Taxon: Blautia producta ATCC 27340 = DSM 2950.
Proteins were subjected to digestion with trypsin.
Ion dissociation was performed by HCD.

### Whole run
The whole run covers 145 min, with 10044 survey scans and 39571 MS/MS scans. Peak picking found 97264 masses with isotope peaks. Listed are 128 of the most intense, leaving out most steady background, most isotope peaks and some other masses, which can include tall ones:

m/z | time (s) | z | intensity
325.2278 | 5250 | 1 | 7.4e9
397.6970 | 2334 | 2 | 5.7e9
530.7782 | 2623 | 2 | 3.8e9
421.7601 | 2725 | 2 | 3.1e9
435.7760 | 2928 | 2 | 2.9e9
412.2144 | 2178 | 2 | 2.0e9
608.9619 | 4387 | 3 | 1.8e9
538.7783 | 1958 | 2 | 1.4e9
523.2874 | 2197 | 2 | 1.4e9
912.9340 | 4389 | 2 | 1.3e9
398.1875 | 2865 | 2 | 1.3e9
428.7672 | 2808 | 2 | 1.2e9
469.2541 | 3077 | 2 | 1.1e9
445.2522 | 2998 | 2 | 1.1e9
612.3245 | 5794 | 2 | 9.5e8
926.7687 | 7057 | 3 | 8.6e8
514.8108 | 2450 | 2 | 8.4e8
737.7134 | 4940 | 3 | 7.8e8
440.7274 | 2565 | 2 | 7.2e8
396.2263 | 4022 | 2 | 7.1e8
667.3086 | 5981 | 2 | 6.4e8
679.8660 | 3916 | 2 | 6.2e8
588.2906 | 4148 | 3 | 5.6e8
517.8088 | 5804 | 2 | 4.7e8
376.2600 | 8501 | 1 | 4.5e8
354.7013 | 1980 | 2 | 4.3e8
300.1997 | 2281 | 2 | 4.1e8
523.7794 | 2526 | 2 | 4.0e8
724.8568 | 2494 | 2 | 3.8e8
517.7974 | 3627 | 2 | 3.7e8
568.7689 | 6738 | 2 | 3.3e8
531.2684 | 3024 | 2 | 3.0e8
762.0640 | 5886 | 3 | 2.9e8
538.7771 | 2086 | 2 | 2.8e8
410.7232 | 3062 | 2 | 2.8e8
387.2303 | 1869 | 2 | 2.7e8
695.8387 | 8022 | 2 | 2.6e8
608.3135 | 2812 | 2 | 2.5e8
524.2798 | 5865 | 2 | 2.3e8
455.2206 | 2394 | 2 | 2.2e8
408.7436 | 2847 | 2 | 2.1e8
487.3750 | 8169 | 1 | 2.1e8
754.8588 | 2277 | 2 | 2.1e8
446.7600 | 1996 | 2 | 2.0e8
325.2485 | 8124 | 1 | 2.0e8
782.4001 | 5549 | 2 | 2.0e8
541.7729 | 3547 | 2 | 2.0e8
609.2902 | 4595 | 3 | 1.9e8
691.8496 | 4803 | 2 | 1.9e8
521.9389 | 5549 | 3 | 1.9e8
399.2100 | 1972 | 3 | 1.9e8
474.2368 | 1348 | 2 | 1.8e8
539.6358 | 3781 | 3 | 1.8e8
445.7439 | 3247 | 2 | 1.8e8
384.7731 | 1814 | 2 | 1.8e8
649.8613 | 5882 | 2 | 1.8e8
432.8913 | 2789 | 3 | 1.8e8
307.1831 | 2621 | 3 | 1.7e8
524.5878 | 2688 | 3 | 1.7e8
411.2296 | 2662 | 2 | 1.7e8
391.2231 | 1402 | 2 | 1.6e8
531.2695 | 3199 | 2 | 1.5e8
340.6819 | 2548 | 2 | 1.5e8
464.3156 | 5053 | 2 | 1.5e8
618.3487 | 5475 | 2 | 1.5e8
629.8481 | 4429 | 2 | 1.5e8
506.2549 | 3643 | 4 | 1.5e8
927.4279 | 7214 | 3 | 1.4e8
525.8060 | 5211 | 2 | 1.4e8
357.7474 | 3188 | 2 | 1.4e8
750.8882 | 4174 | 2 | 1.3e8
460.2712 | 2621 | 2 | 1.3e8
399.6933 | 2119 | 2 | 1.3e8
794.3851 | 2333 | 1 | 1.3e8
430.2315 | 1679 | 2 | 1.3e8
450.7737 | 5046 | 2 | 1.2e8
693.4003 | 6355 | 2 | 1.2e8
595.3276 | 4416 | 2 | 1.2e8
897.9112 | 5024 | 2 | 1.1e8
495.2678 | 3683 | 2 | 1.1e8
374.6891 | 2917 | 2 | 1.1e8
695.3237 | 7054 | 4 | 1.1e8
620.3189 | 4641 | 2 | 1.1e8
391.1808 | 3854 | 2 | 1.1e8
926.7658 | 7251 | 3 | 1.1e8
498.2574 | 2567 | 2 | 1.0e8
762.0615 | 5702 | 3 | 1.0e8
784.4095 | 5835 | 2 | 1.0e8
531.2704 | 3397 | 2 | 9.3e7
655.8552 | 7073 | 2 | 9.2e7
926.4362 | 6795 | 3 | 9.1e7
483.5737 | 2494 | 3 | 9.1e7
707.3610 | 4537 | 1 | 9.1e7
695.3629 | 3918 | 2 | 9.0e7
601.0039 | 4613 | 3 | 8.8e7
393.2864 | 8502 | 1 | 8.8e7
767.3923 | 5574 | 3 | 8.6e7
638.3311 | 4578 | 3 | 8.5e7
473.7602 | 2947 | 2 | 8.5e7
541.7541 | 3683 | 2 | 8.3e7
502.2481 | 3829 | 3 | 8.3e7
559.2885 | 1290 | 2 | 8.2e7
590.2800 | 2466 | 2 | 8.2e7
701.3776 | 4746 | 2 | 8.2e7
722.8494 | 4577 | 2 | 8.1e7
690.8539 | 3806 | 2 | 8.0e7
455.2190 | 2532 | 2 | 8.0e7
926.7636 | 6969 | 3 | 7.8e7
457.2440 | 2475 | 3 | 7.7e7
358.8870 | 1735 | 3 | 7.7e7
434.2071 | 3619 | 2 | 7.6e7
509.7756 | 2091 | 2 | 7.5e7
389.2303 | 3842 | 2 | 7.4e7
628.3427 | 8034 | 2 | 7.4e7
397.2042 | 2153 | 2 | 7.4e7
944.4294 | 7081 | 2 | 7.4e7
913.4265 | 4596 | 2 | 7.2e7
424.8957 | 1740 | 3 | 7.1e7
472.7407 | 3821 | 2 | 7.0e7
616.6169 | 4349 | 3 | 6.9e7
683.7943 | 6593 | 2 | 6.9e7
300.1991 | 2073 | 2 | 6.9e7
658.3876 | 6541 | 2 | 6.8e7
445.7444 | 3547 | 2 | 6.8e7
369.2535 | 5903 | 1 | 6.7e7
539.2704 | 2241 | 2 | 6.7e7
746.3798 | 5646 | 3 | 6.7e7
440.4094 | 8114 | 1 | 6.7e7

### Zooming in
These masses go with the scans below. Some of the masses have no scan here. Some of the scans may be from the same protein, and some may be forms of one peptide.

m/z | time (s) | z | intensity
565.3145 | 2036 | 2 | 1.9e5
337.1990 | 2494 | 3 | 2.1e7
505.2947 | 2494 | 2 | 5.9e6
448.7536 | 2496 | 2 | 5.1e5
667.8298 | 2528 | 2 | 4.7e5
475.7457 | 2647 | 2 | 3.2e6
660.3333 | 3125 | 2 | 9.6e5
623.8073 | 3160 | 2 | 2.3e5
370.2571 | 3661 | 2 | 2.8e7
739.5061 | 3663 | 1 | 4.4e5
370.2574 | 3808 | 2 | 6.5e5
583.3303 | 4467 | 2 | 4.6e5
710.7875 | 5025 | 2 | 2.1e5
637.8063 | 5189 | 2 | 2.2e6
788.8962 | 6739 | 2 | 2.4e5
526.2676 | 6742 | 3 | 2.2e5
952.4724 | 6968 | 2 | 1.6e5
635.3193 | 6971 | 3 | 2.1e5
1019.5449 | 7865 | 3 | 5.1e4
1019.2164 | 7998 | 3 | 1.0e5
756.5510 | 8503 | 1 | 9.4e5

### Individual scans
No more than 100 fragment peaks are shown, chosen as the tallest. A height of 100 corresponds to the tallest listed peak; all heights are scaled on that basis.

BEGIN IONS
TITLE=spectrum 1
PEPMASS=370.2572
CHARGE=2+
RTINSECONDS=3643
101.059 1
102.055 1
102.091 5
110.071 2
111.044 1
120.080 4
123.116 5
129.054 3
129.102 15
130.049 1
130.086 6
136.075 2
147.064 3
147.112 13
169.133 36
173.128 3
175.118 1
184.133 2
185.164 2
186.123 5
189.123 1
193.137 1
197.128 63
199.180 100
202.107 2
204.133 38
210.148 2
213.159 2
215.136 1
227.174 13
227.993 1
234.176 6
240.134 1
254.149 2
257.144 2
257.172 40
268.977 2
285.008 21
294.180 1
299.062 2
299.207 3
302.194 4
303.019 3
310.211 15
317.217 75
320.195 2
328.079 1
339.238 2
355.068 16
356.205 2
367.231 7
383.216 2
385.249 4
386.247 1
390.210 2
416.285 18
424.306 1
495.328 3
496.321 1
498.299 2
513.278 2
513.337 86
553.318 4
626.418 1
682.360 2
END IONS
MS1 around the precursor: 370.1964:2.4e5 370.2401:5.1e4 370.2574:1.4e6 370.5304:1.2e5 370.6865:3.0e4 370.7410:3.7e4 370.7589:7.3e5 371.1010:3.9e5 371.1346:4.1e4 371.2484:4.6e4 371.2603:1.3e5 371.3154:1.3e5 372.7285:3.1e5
Proposed peptides:
- LIPVIGK, probability 99%
From: UPF0210 protein GXM18_00660 (GXM18_00660, A0ABX6J226)
Peak identities: 147.112 = y1, 204.133 = y2, 317.217 = y3, 416.285 = y4, 513.337 = y5, 257.172 = y5++, 626.418 = y6, 227.174 = b2, 129.102 = y1-H2O, 130.086 = y1-NH3, 186.123 = y2-H2O, 299.207 = y3-H2O, 199.180 = a2, 169.133 = int(PV-CO), 185.164 = int(VI-CO), 197.128 = int(PV), 213.159 = int(VI), 310.211 = int(IPV), 367.231 = int(PVIG)

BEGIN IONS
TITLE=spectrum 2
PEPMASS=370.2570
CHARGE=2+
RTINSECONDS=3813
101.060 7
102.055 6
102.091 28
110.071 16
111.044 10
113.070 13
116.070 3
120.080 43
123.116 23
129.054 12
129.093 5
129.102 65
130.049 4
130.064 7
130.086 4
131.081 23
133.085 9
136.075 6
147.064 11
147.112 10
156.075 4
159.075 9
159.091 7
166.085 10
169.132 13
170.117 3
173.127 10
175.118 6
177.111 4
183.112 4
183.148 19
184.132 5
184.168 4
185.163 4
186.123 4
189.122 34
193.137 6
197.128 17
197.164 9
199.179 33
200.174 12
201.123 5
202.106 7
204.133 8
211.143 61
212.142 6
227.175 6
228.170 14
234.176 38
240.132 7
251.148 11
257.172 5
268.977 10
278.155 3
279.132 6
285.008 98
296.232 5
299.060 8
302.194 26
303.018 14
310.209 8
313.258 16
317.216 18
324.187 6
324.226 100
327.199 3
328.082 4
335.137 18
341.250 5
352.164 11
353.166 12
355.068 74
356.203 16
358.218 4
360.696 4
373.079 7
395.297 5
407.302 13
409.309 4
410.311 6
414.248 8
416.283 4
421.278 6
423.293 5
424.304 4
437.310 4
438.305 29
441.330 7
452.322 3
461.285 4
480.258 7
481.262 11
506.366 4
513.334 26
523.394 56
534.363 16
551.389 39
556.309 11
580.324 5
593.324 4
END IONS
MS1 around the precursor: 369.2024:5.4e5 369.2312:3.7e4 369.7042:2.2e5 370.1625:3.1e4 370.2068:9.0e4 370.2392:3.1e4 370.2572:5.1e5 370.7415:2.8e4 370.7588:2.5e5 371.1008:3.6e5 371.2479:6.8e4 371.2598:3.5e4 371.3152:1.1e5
Same precursor as scan 1, but 3 min later. Recurring here: that scan's b2, y1, y2, y3, y4, y5 and y5++.
Proposed peptides:
- LIPVIGK, probability 90%
From: UPF0210 protein GXM18_00660 (GXM18_00660, A0ABX6J226)
Peak identities: 147.112 = y1, 204.133 = y2, 317.216 = y3, 416.283 = y4, 513.334 = y5, 257.172 = y5++, 227.175 = b2, 324.226 = b3, 423.293 = b4, 129.102 = y1-H2O, 130.086 = y1-NH3, 186.123 = y2-H2O, 199.179 = a2, 296.232 = a3, 395.297 = a4

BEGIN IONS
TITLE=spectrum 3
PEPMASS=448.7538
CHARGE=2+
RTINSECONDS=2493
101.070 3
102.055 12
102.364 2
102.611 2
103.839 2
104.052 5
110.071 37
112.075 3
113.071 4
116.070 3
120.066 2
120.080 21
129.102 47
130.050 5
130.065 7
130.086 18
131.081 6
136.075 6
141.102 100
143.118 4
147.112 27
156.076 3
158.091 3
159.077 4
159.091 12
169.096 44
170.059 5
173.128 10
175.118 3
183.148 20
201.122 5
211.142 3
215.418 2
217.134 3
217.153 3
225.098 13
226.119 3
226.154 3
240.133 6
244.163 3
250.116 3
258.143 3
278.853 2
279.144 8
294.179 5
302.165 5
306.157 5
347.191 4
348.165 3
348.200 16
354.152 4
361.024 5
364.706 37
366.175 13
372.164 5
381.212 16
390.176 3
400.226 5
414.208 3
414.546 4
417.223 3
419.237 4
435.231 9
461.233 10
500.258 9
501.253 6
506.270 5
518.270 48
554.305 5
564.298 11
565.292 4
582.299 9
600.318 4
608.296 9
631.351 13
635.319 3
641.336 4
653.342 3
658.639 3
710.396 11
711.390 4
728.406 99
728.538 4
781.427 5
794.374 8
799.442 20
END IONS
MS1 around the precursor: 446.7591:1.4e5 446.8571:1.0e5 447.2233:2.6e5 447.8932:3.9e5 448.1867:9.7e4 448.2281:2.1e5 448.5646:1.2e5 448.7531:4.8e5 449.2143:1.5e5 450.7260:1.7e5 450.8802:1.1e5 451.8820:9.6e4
Proposed peptides:
- PAPIHSFK, probability 99%
From: UPF0210 protein GXM18_00660 (GXM18_00660, A0ABX6J226)
Peak identities: 147.112 = y1, 294.179 = y2, 381.212 = y3, 518.270 = y4, 631.351 = y5, 728.406 = y6, 364.706 = y6++, 799.442 = y7, 400.226 = y7++, 169.096 = b2, 302.165 = b6++, 129.102 = y1-H2O, 130.086 = y1-NH3, 500.258 = y4-H2O, 710.396 = y6-H2O, 781.427 = y7-H2O, 141.102 = a2, 183.148 = int(PI-CO), 211.142 = int(PI), 225.098 = int(HS), 348.200 = int(PIH), 354.152 = int(HSF-H2O), 372.164 = int(HSF), 419.237 = int(APIH), 435.231 = int(PIHS), 582.299 = int(PIHSF), 110.071 = Imm-H, 120.080 = Imm-F

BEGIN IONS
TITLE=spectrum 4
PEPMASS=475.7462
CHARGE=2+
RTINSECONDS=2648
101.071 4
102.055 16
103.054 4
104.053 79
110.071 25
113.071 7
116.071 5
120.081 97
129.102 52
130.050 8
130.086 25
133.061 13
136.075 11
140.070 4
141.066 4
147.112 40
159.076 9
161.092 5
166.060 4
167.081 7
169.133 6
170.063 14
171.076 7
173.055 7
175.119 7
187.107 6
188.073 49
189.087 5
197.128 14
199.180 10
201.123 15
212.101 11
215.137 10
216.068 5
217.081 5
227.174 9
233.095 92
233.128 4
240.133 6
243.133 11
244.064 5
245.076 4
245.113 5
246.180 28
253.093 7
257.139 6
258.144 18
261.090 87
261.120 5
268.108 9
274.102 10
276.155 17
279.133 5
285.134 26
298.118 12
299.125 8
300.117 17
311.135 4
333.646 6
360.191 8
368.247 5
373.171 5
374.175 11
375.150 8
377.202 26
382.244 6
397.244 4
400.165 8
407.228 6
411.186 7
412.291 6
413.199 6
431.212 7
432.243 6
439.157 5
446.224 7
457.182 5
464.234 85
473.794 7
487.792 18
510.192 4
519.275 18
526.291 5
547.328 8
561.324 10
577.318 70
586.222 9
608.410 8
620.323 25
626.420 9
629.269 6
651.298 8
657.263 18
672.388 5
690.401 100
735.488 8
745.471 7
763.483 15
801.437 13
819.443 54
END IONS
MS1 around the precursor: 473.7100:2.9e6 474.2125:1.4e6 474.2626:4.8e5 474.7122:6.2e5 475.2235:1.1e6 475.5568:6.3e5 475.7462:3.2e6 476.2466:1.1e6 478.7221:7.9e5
Proposed peptides:
- MEIISTEK, probability 99%
From: RidA family protein (GXM18_07245, A0ABX6J5C4)
Peak identities: 147.112 = y1, 276.155 = y2, 377.202 = y3, 464.234 = y4, 577.318 = y5, 690.401 = y6, 819.443 = y7, 261.090 = b2, 374.175 = b3, 129.102 = y1-H2O, 130.086 = y1-NH3, 258.144 = y2-H2O, 446.224 = y4-H2O, 672.388 = y6-H2O, 801.437 = y7-H2O, 233.095 = a2, 161.092 = int(ST-CO), 171.076 = int(ST-H2O), 189.087 = int(ST), 199.180 = int(II-CO), 201.123 = int(IS), 215.137 = int(EI-CO), 227.174 = int(II), 243.133 = int(EI), 431.212 = int(ISTE), 102.055 = Imm-E, 104.053 = Imm-M
Looks chimeric with: FHDGEAFTSADVK (3+, m/z 475.22): 246.180 = y2, 285.134 = b2, 432.243 = y4, 457.182 = b4, 519.275 = y5, 586.222 = b5, 620.323 = y6, 657.263 = b6

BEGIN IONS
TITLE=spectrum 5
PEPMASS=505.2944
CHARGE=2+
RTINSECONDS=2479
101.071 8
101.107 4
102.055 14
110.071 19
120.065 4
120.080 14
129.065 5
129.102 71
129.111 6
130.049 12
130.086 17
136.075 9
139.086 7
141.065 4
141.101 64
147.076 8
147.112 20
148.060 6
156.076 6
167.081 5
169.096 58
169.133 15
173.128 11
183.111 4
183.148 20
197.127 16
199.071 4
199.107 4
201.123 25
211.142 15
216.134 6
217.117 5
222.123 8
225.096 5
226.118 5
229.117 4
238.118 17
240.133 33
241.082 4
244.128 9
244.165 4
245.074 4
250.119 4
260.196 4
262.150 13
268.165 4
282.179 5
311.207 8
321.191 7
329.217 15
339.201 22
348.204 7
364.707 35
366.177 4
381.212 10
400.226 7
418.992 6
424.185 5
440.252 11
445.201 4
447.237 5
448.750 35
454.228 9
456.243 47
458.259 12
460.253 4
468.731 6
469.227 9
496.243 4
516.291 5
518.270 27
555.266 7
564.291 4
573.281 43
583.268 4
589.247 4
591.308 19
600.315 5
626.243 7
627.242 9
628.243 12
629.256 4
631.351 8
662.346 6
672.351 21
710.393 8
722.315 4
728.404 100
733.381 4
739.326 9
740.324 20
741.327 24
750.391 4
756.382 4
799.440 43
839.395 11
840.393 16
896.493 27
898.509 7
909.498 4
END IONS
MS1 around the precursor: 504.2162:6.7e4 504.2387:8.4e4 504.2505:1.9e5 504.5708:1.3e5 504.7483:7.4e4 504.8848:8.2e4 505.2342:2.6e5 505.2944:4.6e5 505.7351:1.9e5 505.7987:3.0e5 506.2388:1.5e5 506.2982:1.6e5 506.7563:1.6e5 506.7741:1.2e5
Compared with scan 3, this peptide measures about 113.08 Da heavier. Shared peaks include that scan's y1, y3, y4, y5, y6, y6++, y7 and y7++. Moved by the same mass: scan 3's b2 to 282.179 (b3 here).
Proposed peptides:
- IPAPIHSFK, probability 99%
From: UPF0210 protein GXM18_00660 (GXM18_00660, A0ABX6J226)
Peak identities: 147.112 = y1, 381.212 = y3, 518.270 = y4, 631.351 = y5, 728.404 = y6, 364.707 = y6++, 799.440 = y7, 400.226 = y7++, 896.493 = y8, 448.750 = y8++, 211.142 = b2, 282.179 = b3, 129.102 = y1-H2O, 130.086 = y1-NH3, 710.393 = y6-H2O, 183.148 = a2, 348.204 = int(PIH), 516.291 = int(PAPIH), 101.107 = Imm-K, 110.071 = Imm-H, 120.080 = Imm-F

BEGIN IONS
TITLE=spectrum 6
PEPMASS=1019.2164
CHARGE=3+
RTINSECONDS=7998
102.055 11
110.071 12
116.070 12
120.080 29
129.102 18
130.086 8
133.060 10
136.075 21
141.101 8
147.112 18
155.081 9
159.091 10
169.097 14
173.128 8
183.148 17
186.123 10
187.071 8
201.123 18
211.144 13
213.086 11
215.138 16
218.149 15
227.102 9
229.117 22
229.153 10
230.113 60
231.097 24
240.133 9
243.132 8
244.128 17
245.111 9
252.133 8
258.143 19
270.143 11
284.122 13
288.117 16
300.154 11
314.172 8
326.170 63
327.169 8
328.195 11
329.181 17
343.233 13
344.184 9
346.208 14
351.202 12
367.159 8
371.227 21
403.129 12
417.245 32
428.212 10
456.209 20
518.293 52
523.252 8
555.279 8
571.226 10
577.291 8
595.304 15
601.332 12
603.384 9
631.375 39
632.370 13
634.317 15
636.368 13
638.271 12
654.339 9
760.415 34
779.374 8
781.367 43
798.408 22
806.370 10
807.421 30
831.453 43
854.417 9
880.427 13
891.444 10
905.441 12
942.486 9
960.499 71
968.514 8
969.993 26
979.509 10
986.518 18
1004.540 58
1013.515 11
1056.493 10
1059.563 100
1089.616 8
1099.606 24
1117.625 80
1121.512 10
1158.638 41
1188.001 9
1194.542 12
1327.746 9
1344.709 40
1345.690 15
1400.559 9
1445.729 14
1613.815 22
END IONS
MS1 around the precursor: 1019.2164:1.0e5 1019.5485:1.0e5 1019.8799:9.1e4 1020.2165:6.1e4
Proposed peptides:
- ISGLLFTSGQIPIDPATGEVVEAEITAQAK, probability 99%
From: RidA family protein (GXM18_07245, A0ABX6J5C4)
Peak identities: 147.112 = y1, 218.149 = y2, 346.208 = y3, 417.245 = y4, 518.293 = y5, 760.415 = y7, 831.453 = y8, 960.499 = y9, 1059.563 = y10, 1158.638 = y11, 1344.709 = y13, 1445.729 = y14, 1613.815 = y16, 807.421 = y16++, 969.993 = y19++, 201.123 = b2, 258.143 = b3, 371.227 = b4, 631.375 = b6, 1004.540 = b10, 1117.625 = b11, 1327.746 = b13, 129.102 = y1-H2O, 130.086 = y1-NH3, 328.195 = y3-H2O, 329.181 = y3-NH3, 942.486 = y9-H2O, 798.408 = y16-H2O++, 240.133 = b3-H2O, 986.518 = b10-H2O, 1099.606 = b11-H2O, 173.128 = a2, 343.233 = a4, 603.384 = a6, 141.101 = int(PA-CO), 169.097 = int(PA), 183.148 = int(IP-CO), 187.071 = int(GE), 211.144 = int(IP), 213.086 = int(DP), 215.138 = int(IT), 229.117 = int(ID), 230.113 = int(ATG), 243.132 = int(EI), 252.133 = int(PAT-H2O), 270.143 = int(PAT), 284.122 = int(DPA), 288.117 = int(TGE), 300.154 = int(VEA), 314.172 = int(AEI), 326.170 = int(PID), 456.209 = int(PATGE), 555.279 = int(PATGEV), 595.304 = int(PIDPAT), 102.055 = Imm-E, 120.080 = Imm-F

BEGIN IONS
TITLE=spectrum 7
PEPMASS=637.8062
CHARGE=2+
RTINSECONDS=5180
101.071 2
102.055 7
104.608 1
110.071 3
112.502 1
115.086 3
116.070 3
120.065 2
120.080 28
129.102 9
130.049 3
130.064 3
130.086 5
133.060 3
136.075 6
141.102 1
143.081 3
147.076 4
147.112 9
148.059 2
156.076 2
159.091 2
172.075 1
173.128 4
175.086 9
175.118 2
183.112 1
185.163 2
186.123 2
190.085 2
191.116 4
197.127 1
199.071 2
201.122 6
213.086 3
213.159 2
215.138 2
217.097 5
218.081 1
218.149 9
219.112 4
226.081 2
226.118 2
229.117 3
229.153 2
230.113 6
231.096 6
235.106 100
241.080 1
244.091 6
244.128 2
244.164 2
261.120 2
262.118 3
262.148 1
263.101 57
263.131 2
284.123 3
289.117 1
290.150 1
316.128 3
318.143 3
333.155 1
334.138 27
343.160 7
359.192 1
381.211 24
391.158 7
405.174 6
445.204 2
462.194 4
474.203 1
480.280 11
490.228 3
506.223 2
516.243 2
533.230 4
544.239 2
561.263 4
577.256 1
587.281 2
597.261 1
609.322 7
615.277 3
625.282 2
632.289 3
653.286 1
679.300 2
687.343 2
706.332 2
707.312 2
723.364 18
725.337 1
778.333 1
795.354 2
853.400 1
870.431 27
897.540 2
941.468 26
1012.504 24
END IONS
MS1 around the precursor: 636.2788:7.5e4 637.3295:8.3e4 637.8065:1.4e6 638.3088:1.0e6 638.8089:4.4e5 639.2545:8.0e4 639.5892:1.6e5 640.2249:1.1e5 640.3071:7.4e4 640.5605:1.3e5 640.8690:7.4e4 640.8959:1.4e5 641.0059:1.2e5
Proposed peptides:
- DFAAFNEVYAK, probability 99%
From: RidA family protein (GXM18_07245, A0ABX6J5C4)
Peak identities: 147.112 = y1, 218.149 = y2, 381.211 = y3, 480.280 = y4, 609.322 = y5, 723.364 = y6, 870.431 = y7, 941.468 = y8, 1012.504 = y9, 263.101 = b2, 334.138 = b3, 405.174 = b4, 129.102 = y1-H2O, 130.086 = y1-NH3, 201.122 = y2-NH3, 706.332 = y6-NH3, 853.400 = y7-NH3, 316.128 = b3-H2O, 235.106 = a2, 115.086 = int(AA-CO), 143.081 = int(AA), 191.116 = int(FA-CO), 219.112 = int(FA), 226.081 = int(NE-H2O), 229.117 = int(EV), 244.091 = int(NE), 262.118 = int(FN), 290.150 = int(FAA), 333.155 = int(AFN), 343.160 = int(NEV), 391.158 = int(FNE), 462.194 = int(AFNE), 490.228 = int(FNEV), 506.223 = int(NEVY), 102.055 = Imm-E, 120.080 = Imm-F, 136.075 = Imm-Y

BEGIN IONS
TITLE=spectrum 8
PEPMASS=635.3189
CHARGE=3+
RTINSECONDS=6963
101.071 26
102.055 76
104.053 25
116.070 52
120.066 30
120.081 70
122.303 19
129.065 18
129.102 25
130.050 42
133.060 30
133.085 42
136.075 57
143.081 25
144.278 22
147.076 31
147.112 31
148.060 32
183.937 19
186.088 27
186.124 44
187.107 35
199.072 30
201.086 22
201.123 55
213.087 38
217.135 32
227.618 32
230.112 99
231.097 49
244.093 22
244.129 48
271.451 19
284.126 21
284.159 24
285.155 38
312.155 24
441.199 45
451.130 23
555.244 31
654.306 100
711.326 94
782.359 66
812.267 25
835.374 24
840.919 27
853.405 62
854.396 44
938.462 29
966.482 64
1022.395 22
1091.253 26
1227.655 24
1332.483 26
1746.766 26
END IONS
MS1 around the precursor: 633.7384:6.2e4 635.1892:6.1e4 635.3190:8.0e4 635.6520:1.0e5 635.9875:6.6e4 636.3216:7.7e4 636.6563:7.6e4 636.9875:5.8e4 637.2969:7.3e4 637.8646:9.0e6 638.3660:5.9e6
Proposed peptides:
- (pyro)-QSIENVGQVLAAGGSSFEK, probability 99%
From: RidA family protein (GXM18_07245, A0ABX6J5C4)
Peak identities: 147.112 = y1, 782.359 = y8, 853.405 = y9, 966.482 = y10, 199.072 = b2, 312.155 = b3, 441.199 = b4, 555.244 = b5, 654.306 = b6, 711.326 = b7, 938.462 = b9, 129.102 = y1-H2O, 284.159 = a3, 186.088 = int(AGG), 285.155 = int(VGQ), 101.071 = Imm-Q, 102.055 = Imm-E, 120.081 = Imm-F

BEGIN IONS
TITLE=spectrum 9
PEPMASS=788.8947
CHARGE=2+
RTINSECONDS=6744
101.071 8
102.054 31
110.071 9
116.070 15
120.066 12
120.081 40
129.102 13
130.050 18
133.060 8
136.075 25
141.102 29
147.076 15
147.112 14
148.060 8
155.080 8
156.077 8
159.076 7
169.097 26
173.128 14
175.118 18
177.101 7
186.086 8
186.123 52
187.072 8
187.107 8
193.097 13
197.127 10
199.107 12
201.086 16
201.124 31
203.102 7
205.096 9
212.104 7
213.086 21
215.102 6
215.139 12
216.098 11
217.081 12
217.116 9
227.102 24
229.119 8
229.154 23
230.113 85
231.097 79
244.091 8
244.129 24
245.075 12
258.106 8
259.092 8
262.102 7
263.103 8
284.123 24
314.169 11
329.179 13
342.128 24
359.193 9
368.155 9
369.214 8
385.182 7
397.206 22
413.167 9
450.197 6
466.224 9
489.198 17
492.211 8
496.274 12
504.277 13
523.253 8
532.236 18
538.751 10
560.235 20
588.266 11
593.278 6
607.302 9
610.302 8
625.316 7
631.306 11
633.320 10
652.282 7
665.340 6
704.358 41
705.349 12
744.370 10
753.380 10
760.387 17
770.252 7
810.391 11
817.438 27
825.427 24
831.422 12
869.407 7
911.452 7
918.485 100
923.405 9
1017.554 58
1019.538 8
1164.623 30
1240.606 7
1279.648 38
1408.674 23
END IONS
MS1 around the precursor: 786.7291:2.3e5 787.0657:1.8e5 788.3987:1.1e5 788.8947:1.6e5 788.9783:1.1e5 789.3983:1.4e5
Proposed peptides:
- APEDFVTLAETLDR, probability 99%
From: UPF0210 protein GXM18_00660 (GXM18_00660, A0ABX6J226)
Peak identities: 175.118 = y1, 504.277 = y4, 633.320 = y5, 704.358 = y6, 817.438 = y7, 918.485 = y8, 1017.554 = y9, 1164.623 = y10, 1279.648 = y11, 1408.674 = y12, 753.380 = y13++, 169.097 = b2, 413.167 = b4, 560.235 = b5, 744.370 = y13-H2O++, 141.102 = a2, 532.236 = a5, 314.169 = int(LAE), 342.128 = int(PED), 489.198 = int(PEDF), 588.266 = int(PEDFV), 102.054 = Imm-E, 120.081 = Imm-F

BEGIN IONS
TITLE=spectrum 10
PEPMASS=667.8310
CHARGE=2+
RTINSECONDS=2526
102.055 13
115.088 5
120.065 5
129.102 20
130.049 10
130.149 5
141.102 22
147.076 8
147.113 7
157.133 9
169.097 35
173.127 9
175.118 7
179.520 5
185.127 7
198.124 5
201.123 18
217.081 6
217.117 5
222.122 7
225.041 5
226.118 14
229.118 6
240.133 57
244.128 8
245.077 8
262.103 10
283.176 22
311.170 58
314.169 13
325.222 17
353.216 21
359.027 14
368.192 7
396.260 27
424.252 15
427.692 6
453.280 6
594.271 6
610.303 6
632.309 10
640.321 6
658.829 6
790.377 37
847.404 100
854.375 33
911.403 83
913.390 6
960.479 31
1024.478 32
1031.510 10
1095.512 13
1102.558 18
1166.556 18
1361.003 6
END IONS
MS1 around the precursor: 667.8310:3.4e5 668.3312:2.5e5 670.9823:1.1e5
Proposed peptides:
- APAAIGPYSQGM(ox)R, probability 99%
From: RidA family protein (GXM18_07245, A0ABX6J5C4)
Peak identities: 175.118 = y1, 594.271 = y5, 854.375 = y7, 427.692 = y7++, 911.403 = y8, 1024.478 = y9, 1095.512 = y10, 1166.556 = y11, 632.309 = y12++, 169.097 = b2, 240.133 = b3, 311.170 = b4, 424.252 = b5, 790.377 = y7-CH4SO, 847.404 = y8-CH4SO, 960.479 = y9-CH4SO, 1102.558 = y11-CH4SO, 222.122 = b3-H2O, 141.102 = a2, 283.176 = a4, 396.260 = a5, 658.829 = prec-H2O++, 157.133 = int(AI-CO), 185.127 = int(AI), 353.216 = int(PAAI)

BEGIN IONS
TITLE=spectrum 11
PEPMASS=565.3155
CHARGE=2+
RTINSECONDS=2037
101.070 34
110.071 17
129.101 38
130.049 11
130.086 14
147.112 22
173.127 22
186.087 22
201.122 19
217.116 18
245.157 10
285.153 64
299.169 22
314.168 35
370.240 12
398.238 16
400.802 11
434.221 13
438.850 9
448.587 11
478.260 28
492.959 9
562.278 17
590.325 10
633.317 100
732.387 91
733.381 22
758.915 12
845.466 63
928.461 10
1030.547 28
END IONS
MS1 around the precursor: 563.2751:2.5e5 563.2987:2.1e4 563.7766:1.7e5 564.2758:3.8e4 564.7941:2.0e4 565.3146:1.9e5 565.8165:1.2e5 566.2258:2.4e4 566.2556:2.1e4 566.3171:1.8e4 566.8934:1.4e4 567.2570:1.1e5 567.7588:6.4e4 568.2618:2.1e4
Proposed peptides:
- VGQLVAQEASK, probability 99%
From: UPF0210 protein GXM18_00660 (GXM18_00660, A0ABX6J226)
Peak identities: 147.112 = y1, 434.221 = y4, 562.278 = y5, 633.317 = y6, 732.387 = y7, 845.466 = y8, 1030.547 = y10, 285.153 = b3, 398.238 = b4, 130.086 = y1-NH3, 217.116 = y2-NH3, 478.260 = y9-H2O++, 129.101 = a2, 370.240 = a4, 186.087 = int(GQ), 299.169 = int(GQL), 101.070 = Imm-Q

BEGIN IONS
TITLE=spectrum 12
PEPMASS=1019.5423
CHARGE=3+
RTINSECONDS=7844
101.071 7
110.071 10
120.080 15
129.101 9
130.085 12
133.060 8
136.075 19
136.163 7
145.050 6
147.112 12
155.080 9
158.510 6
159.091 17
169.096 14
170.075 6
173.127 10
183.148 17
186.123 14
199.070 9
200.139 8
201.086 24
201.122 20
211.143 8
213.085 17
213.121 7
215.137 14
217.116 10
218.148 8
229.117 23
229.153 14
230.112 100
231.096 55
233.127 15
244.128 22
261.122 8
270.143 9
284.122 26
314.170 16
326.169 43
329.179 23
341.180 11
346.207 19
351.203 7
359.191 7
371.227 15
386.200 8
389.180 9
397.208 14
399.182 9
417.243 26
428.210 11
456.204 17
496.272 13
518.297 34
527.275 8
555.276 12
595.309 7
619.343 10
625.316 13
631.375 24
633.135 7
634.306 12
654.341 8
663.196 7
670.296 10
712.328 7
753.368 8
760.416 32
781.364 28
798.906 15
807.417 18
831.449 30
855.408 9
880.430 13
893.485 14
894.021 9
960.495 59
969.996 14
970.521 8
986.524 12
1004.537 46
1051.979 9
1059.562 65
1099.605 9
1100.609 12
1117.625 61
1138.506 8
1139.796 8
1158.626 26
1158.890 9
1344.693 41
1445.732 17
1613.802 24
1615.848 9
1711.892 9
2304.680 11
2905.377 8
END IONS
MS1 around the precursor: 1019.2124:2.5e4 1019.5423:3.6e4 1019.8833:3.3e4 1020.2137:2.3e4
Proposed peptides:
- ISGLLFTSGQIPIDPATGEVVEAEITAQAK isolated at M+1, probability 99%
From: RidA family protein (GXM18_07245, A0ABX6J5C4)
Peak identities: 147.112 = y1, 218.148 = y2, 346.207 = y3, 417.243 = y4, 760.416 = y7, 831.449 = y8, 960.495 = y9, 1059.562 = y10, 1158.626 = y11, 1344.693 = y13, 1445.732 = y14, 807.417 = y16++, 969.996 = y19++, 201.122 = b2, 371.227 = b4, 631.375 = b6, 1004.537 = b10, 1117.625 = b11, 129.101 = y1-H2O, 130.085 = y1-NH3, 200.139 = y2-H2O, 329.179 = y3-NH3, 798.906 = y16-NH3++, 986.524 = b10-H2O, 1099.605 = b11-H2O, 173.127 = a2, 169.096 = int(PA), 183.148 = int(IP-CO), 201.086 = int(EA), 211.143 = int(IP), 213.085 = int(DP), 215.137 = int(IT), 229.117 = int(ID), 230.112 = int(ATG), 270.143 = int(PAT), 284.122 = int(DPA), 314.170 = int(AEI), 326.169 = int(PID), 386.200 = int(SGQI), 397.208 = int(IDPA), 456.204 = int(PATGE), 555.276 = int(PATGEV), 595.309 = int(PIDPAT), 101.071 = Imm-Q, 120.080 = Imm-F, 1100.609 = b11-H2O 13C

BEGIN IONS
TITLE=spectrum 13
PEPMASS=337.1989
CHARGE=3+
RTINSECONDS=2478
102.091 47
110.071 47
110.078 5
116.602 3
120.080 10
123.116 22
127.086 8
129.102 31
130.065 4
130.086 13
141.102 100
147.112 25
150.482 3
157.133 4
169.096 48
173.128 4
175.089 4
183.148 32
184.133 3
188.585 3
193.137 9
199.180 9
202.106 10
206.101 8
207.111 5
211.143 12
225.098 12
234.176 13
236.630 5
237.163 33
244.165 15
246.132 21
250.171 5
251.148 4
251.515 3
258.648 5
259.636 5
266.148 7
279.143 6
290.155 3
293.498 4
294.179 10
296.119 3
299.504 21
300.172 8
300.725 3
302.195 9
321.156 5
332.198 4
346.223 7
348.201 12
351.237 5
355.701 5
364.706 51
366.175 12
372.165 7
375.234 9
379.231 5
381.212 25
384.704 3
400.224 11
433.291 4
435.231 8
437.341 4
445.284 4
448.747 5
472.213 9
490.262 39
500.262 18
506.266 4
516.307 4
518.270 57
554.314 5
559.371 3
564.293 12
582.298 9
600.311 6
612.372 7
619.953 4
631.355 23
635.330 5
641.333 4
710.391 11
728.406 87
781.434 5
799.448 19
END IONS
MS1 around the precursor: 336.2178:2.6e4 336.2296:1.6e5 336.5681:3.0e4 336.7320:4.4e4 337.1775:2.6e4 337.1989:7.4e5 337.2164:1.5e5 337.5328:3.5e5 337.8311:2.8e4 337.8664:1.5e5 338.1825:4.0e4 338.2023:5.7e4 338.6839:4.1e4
The same neutral mass as scan 5, at another charge and at about the same time. Shared peaks include scan 5's y3, y4, y5, y6, y6++, y7, y7++ and y8++.
Proposed peptides:
- IPAPIHSFK, probability 99%
From: UPF0210 protein GXM18_00660 (GXM18_00660, A0ABX6J226)
Peak identities: 147.112 = y1, 294.179 = y2, 381.212 = y3, 518.270 = y4, 259.636 = y4++, 631.355 = y5, 728.406 = y6, 364.706 = y6++, 799.448 = y7, 400.224 = y7++, 448.747 = y8++, 299.504 = y8+++, 211.143 = b2, 379.231 = b4, 129.102 = y1-H2O, 130.086 = y1-NH3, 500.262 = y4-H2O, 710.391 = y6-H2O, 355.701 = y6-H2O++, 781.434 = y7-H2O, 183.148 = a2, 351.237 = a4, 141.102 = int(PA-CO), 169.096 = int(PA), 225.098 = int(HS), 251.148 = int(IH), 266.148 = int(PAP), 348.201 = int(PIH), 372.165 = int(HSF), 435.231 = int(PIHS), 582.298 = int(PIHSF), 110.071 = Imm-H, 120.080 = Imm-F

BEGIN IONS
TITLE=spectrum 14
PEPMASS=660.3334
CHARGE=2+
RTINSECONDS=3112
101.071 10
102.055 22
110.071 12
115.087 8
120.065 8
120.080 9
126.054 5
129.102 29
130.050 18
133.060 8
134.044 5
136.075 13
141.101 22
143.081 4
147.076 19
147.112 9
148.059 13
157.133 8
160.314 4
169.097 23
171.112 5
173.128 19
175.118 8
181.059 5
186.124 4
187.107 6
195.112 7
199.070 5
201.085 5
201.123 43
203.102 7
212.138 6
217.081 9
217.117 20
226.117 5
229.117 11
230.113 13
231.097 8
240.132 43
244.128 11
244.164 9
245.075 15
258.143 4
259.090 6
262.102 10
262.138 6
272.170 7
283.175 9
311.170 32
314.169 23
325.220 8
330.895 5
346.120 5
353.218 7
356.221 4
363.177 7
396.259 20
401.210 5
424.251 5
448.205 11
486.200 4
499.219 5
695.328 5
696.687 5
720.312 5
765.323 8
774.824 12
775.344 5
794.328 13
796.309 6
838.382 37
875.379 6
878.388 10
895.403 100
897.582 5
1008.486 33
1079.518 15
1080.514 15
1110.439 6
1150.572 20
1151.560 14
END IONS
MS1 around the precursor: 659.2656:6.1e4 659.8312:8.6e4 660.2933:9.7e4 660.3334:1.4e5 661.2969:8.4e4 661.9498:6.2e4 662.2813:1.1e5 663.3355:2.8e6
Proposed peptides:
- APAAIGPYSQGMR isolated at M+1, probability 99%
From: RidA family protein (GXM18_07245, A0ABX6J5C4)
Peak identities: 175.118 = y1, 363.177 = y3, 838.382 = y7, 895.403 = y8, 448.205 = y8++, 1008.486 = y9, 1079.518 = y10, 1150.572 = y11, 169.097 = b2, 240.132 = b3, 311.170 = b4, 424.251 = b5, 878.388 = y8-NH3, 141.101 = a2, 212.138 = a3, 283.175 = a4, 396.259 = a5, 353.218 = int(PAAI), 101.071 = Imm-Q, 136.075 = Imm-Y, 1080.514 = y10 13C

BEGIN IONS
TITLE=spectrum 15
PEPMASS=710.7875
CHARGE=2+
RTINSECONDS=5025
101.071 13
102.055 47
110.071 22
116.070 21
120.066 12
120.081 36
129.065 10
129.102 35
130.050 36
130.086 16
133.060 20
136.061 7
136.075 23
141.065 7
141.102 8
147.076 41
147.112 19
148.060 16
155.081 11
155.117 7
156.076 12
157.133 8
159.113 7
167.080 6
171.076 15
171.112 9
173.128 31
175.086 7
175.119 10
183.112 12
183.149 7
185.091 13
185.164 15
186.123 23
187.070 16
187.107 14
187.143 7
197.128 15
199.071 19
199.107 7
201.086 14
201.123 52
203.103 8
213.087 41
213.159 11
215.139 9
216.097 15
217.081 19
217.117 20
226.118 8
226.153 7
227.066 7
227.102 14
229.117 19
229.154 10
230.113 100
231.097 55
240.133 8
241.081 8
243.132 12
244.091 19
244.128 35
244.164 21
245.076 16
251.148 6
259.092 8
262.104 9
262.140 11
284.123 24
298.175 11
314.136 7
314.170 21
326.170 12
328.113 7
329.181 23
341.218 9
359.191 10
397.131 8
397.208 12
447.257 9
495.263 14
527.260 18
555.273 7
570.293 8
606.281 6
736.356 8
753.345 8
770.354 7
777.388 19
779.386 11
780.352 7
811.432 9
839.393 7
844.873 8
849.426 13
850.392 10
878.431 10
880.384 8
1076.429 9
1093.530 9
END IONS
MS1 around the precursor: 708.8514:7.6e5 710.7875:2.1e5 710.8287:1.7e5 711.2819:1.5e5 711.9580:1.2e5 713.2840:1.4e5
Proposed peptides: unidentified

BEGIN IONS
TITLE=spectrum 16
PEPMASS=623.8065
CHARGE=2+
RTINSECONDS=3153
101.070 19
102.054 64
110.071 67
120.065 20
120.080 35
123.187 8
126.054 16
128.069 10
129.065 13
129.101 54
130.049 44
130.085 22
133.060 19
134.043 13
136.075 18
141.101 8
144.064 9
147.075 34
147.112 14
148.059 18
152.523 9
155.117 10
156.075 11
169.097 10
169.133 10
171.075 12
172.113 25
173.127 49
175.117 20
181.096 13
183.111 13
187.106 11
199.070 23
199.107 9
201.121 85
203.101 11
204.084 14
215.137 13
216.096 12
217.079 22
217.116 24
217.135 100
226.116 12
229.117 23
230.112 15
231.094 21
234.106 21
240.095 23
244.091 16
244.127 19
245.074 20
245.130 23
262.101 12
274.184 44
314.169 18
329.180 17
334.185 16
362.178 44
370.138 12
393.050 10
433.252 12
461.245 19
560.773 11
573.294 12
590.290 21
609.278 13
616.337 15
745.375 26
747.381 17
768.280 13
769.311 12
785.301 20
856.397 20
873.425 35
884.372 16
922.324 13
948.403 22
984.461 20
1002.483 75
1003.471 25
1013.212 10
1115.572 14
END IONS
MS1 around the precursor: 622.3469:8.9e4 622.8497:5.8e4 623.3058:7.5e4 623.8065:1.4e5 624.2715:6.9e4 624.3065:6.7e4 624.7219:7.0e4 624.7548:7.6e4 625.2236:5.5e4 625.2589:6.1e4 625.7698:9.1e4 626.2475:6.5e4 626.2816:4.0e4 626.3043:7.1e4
Proposed peptides:
- MIEQENLDVR, probability 99%
From: UPF0210 protein GXM18_00660 (GXM18_00660, A0ABX6J226)
Peak identities: 175.117 = y1, 274.184 = y2, 616.337 = y5, 745.375 = y6, 873.425 = y7, 1002.483 = y8, 1115.572 = y9, 245.130 = b2, 856.397 = y7-NH3, 984.461 = y8-H2O, 217.135 = a2, 101.070 = Imm-Q, 102.054 = Imm-E

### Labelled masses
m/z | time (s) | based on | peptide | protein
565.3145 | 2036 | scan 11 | VGQLVAQEASK | UPF0210 protein GXM18_00660 (A0ABX6J226)
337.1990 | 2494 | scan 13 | IPAPIHSFK | UPF0210 protein GXM18_00660 (A0ABX6J226)
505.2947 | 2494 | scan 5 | IPAPIHSFK | UPF0210 protein GXM18_00660 (A0ABX6J226)
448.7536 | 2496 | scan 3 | PAPIHSFK | UPF0210 protein GXM18_00660 (A0ABX6J226)
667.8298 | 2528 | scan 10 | APAAIGPYSQGM(ox)R | RidA family protein (A0ABX6J5C4)
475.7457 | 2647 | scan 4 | MEIISTEK | RidA family protein (A0ABX6J5C4)
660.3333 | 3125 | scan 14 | APAAIGPYSQGMR isolated at M+1 | RidA family protein (A0ABX6J5C4)
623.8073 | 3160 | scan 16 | MIEQENLDVR | UPF0210 protein GXM18_00660 (A0ABX6J226)
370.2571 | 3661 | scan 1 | LIPVIGK | UPF0210 protein GXM18_00660 (A0ABX6J226)
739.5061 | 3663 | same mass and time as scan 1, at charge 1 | LIPVIGK | UPF0210 protein GXM18_00660 (A0ABX6J226)
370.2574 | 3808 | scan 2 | LIPVIGK | UPF0210 protein GXM18_00660 (A0ABX6J226)
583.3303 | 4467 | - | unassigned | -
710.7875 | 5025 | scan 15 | unassigned | -
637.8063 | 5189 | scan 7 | DFAAFNEVYAK | RidA family protein (A0ABX6J5C4)
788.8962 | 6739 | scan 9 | APEDFVTLAETLDR | UPF0210 protein GXM18_00660 (A0ABX6J226)
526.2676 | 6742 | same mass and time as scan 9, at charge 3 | APEDFVTLAETLDR | UPF0210 protein GXM18_00660 (A0ABX6J226)
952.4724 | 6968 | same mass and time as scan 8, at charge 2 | (pyro)-QSIENVGQVLAAGGSSFEK | RidA family protein (A0ABX6J5C4)
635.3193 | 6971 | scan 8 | (pyro)-QSIENVGQVLAAGGSSFEK | RidA family protein (A0ABX6J5C4)
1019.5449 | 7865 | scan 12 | ISGLLFTSGQIPIDPATGEVVEAEITAQAK isolated at M+1 | RidA family protein (A0ABX6J5C4)
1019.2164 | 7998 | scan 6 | ISGLLFTSGQIPIDPATGEVVEAEITAQAK | RidA family protein (A0ABX6J5C4)
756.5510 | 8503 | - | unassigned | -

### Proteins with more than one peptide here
- Scans 1, 2, 3, 5, 9, 11, 13 and 16: 6 peptides of UPF0210 protein GXM18_00660 (GXM18_00660, A0ABX6J226). These scans cover residues 13-22, 91-104, 255-265, 404-410 and 445-453 of its 454 residues.
- Scans 4, 6, 7, 8, 10, 12 and 14: 5 peptides of RidA family protein (GXM18_07245, A0ABX6J5C4). These scans cover residues 1-70 and 83-93 of its 123 residues.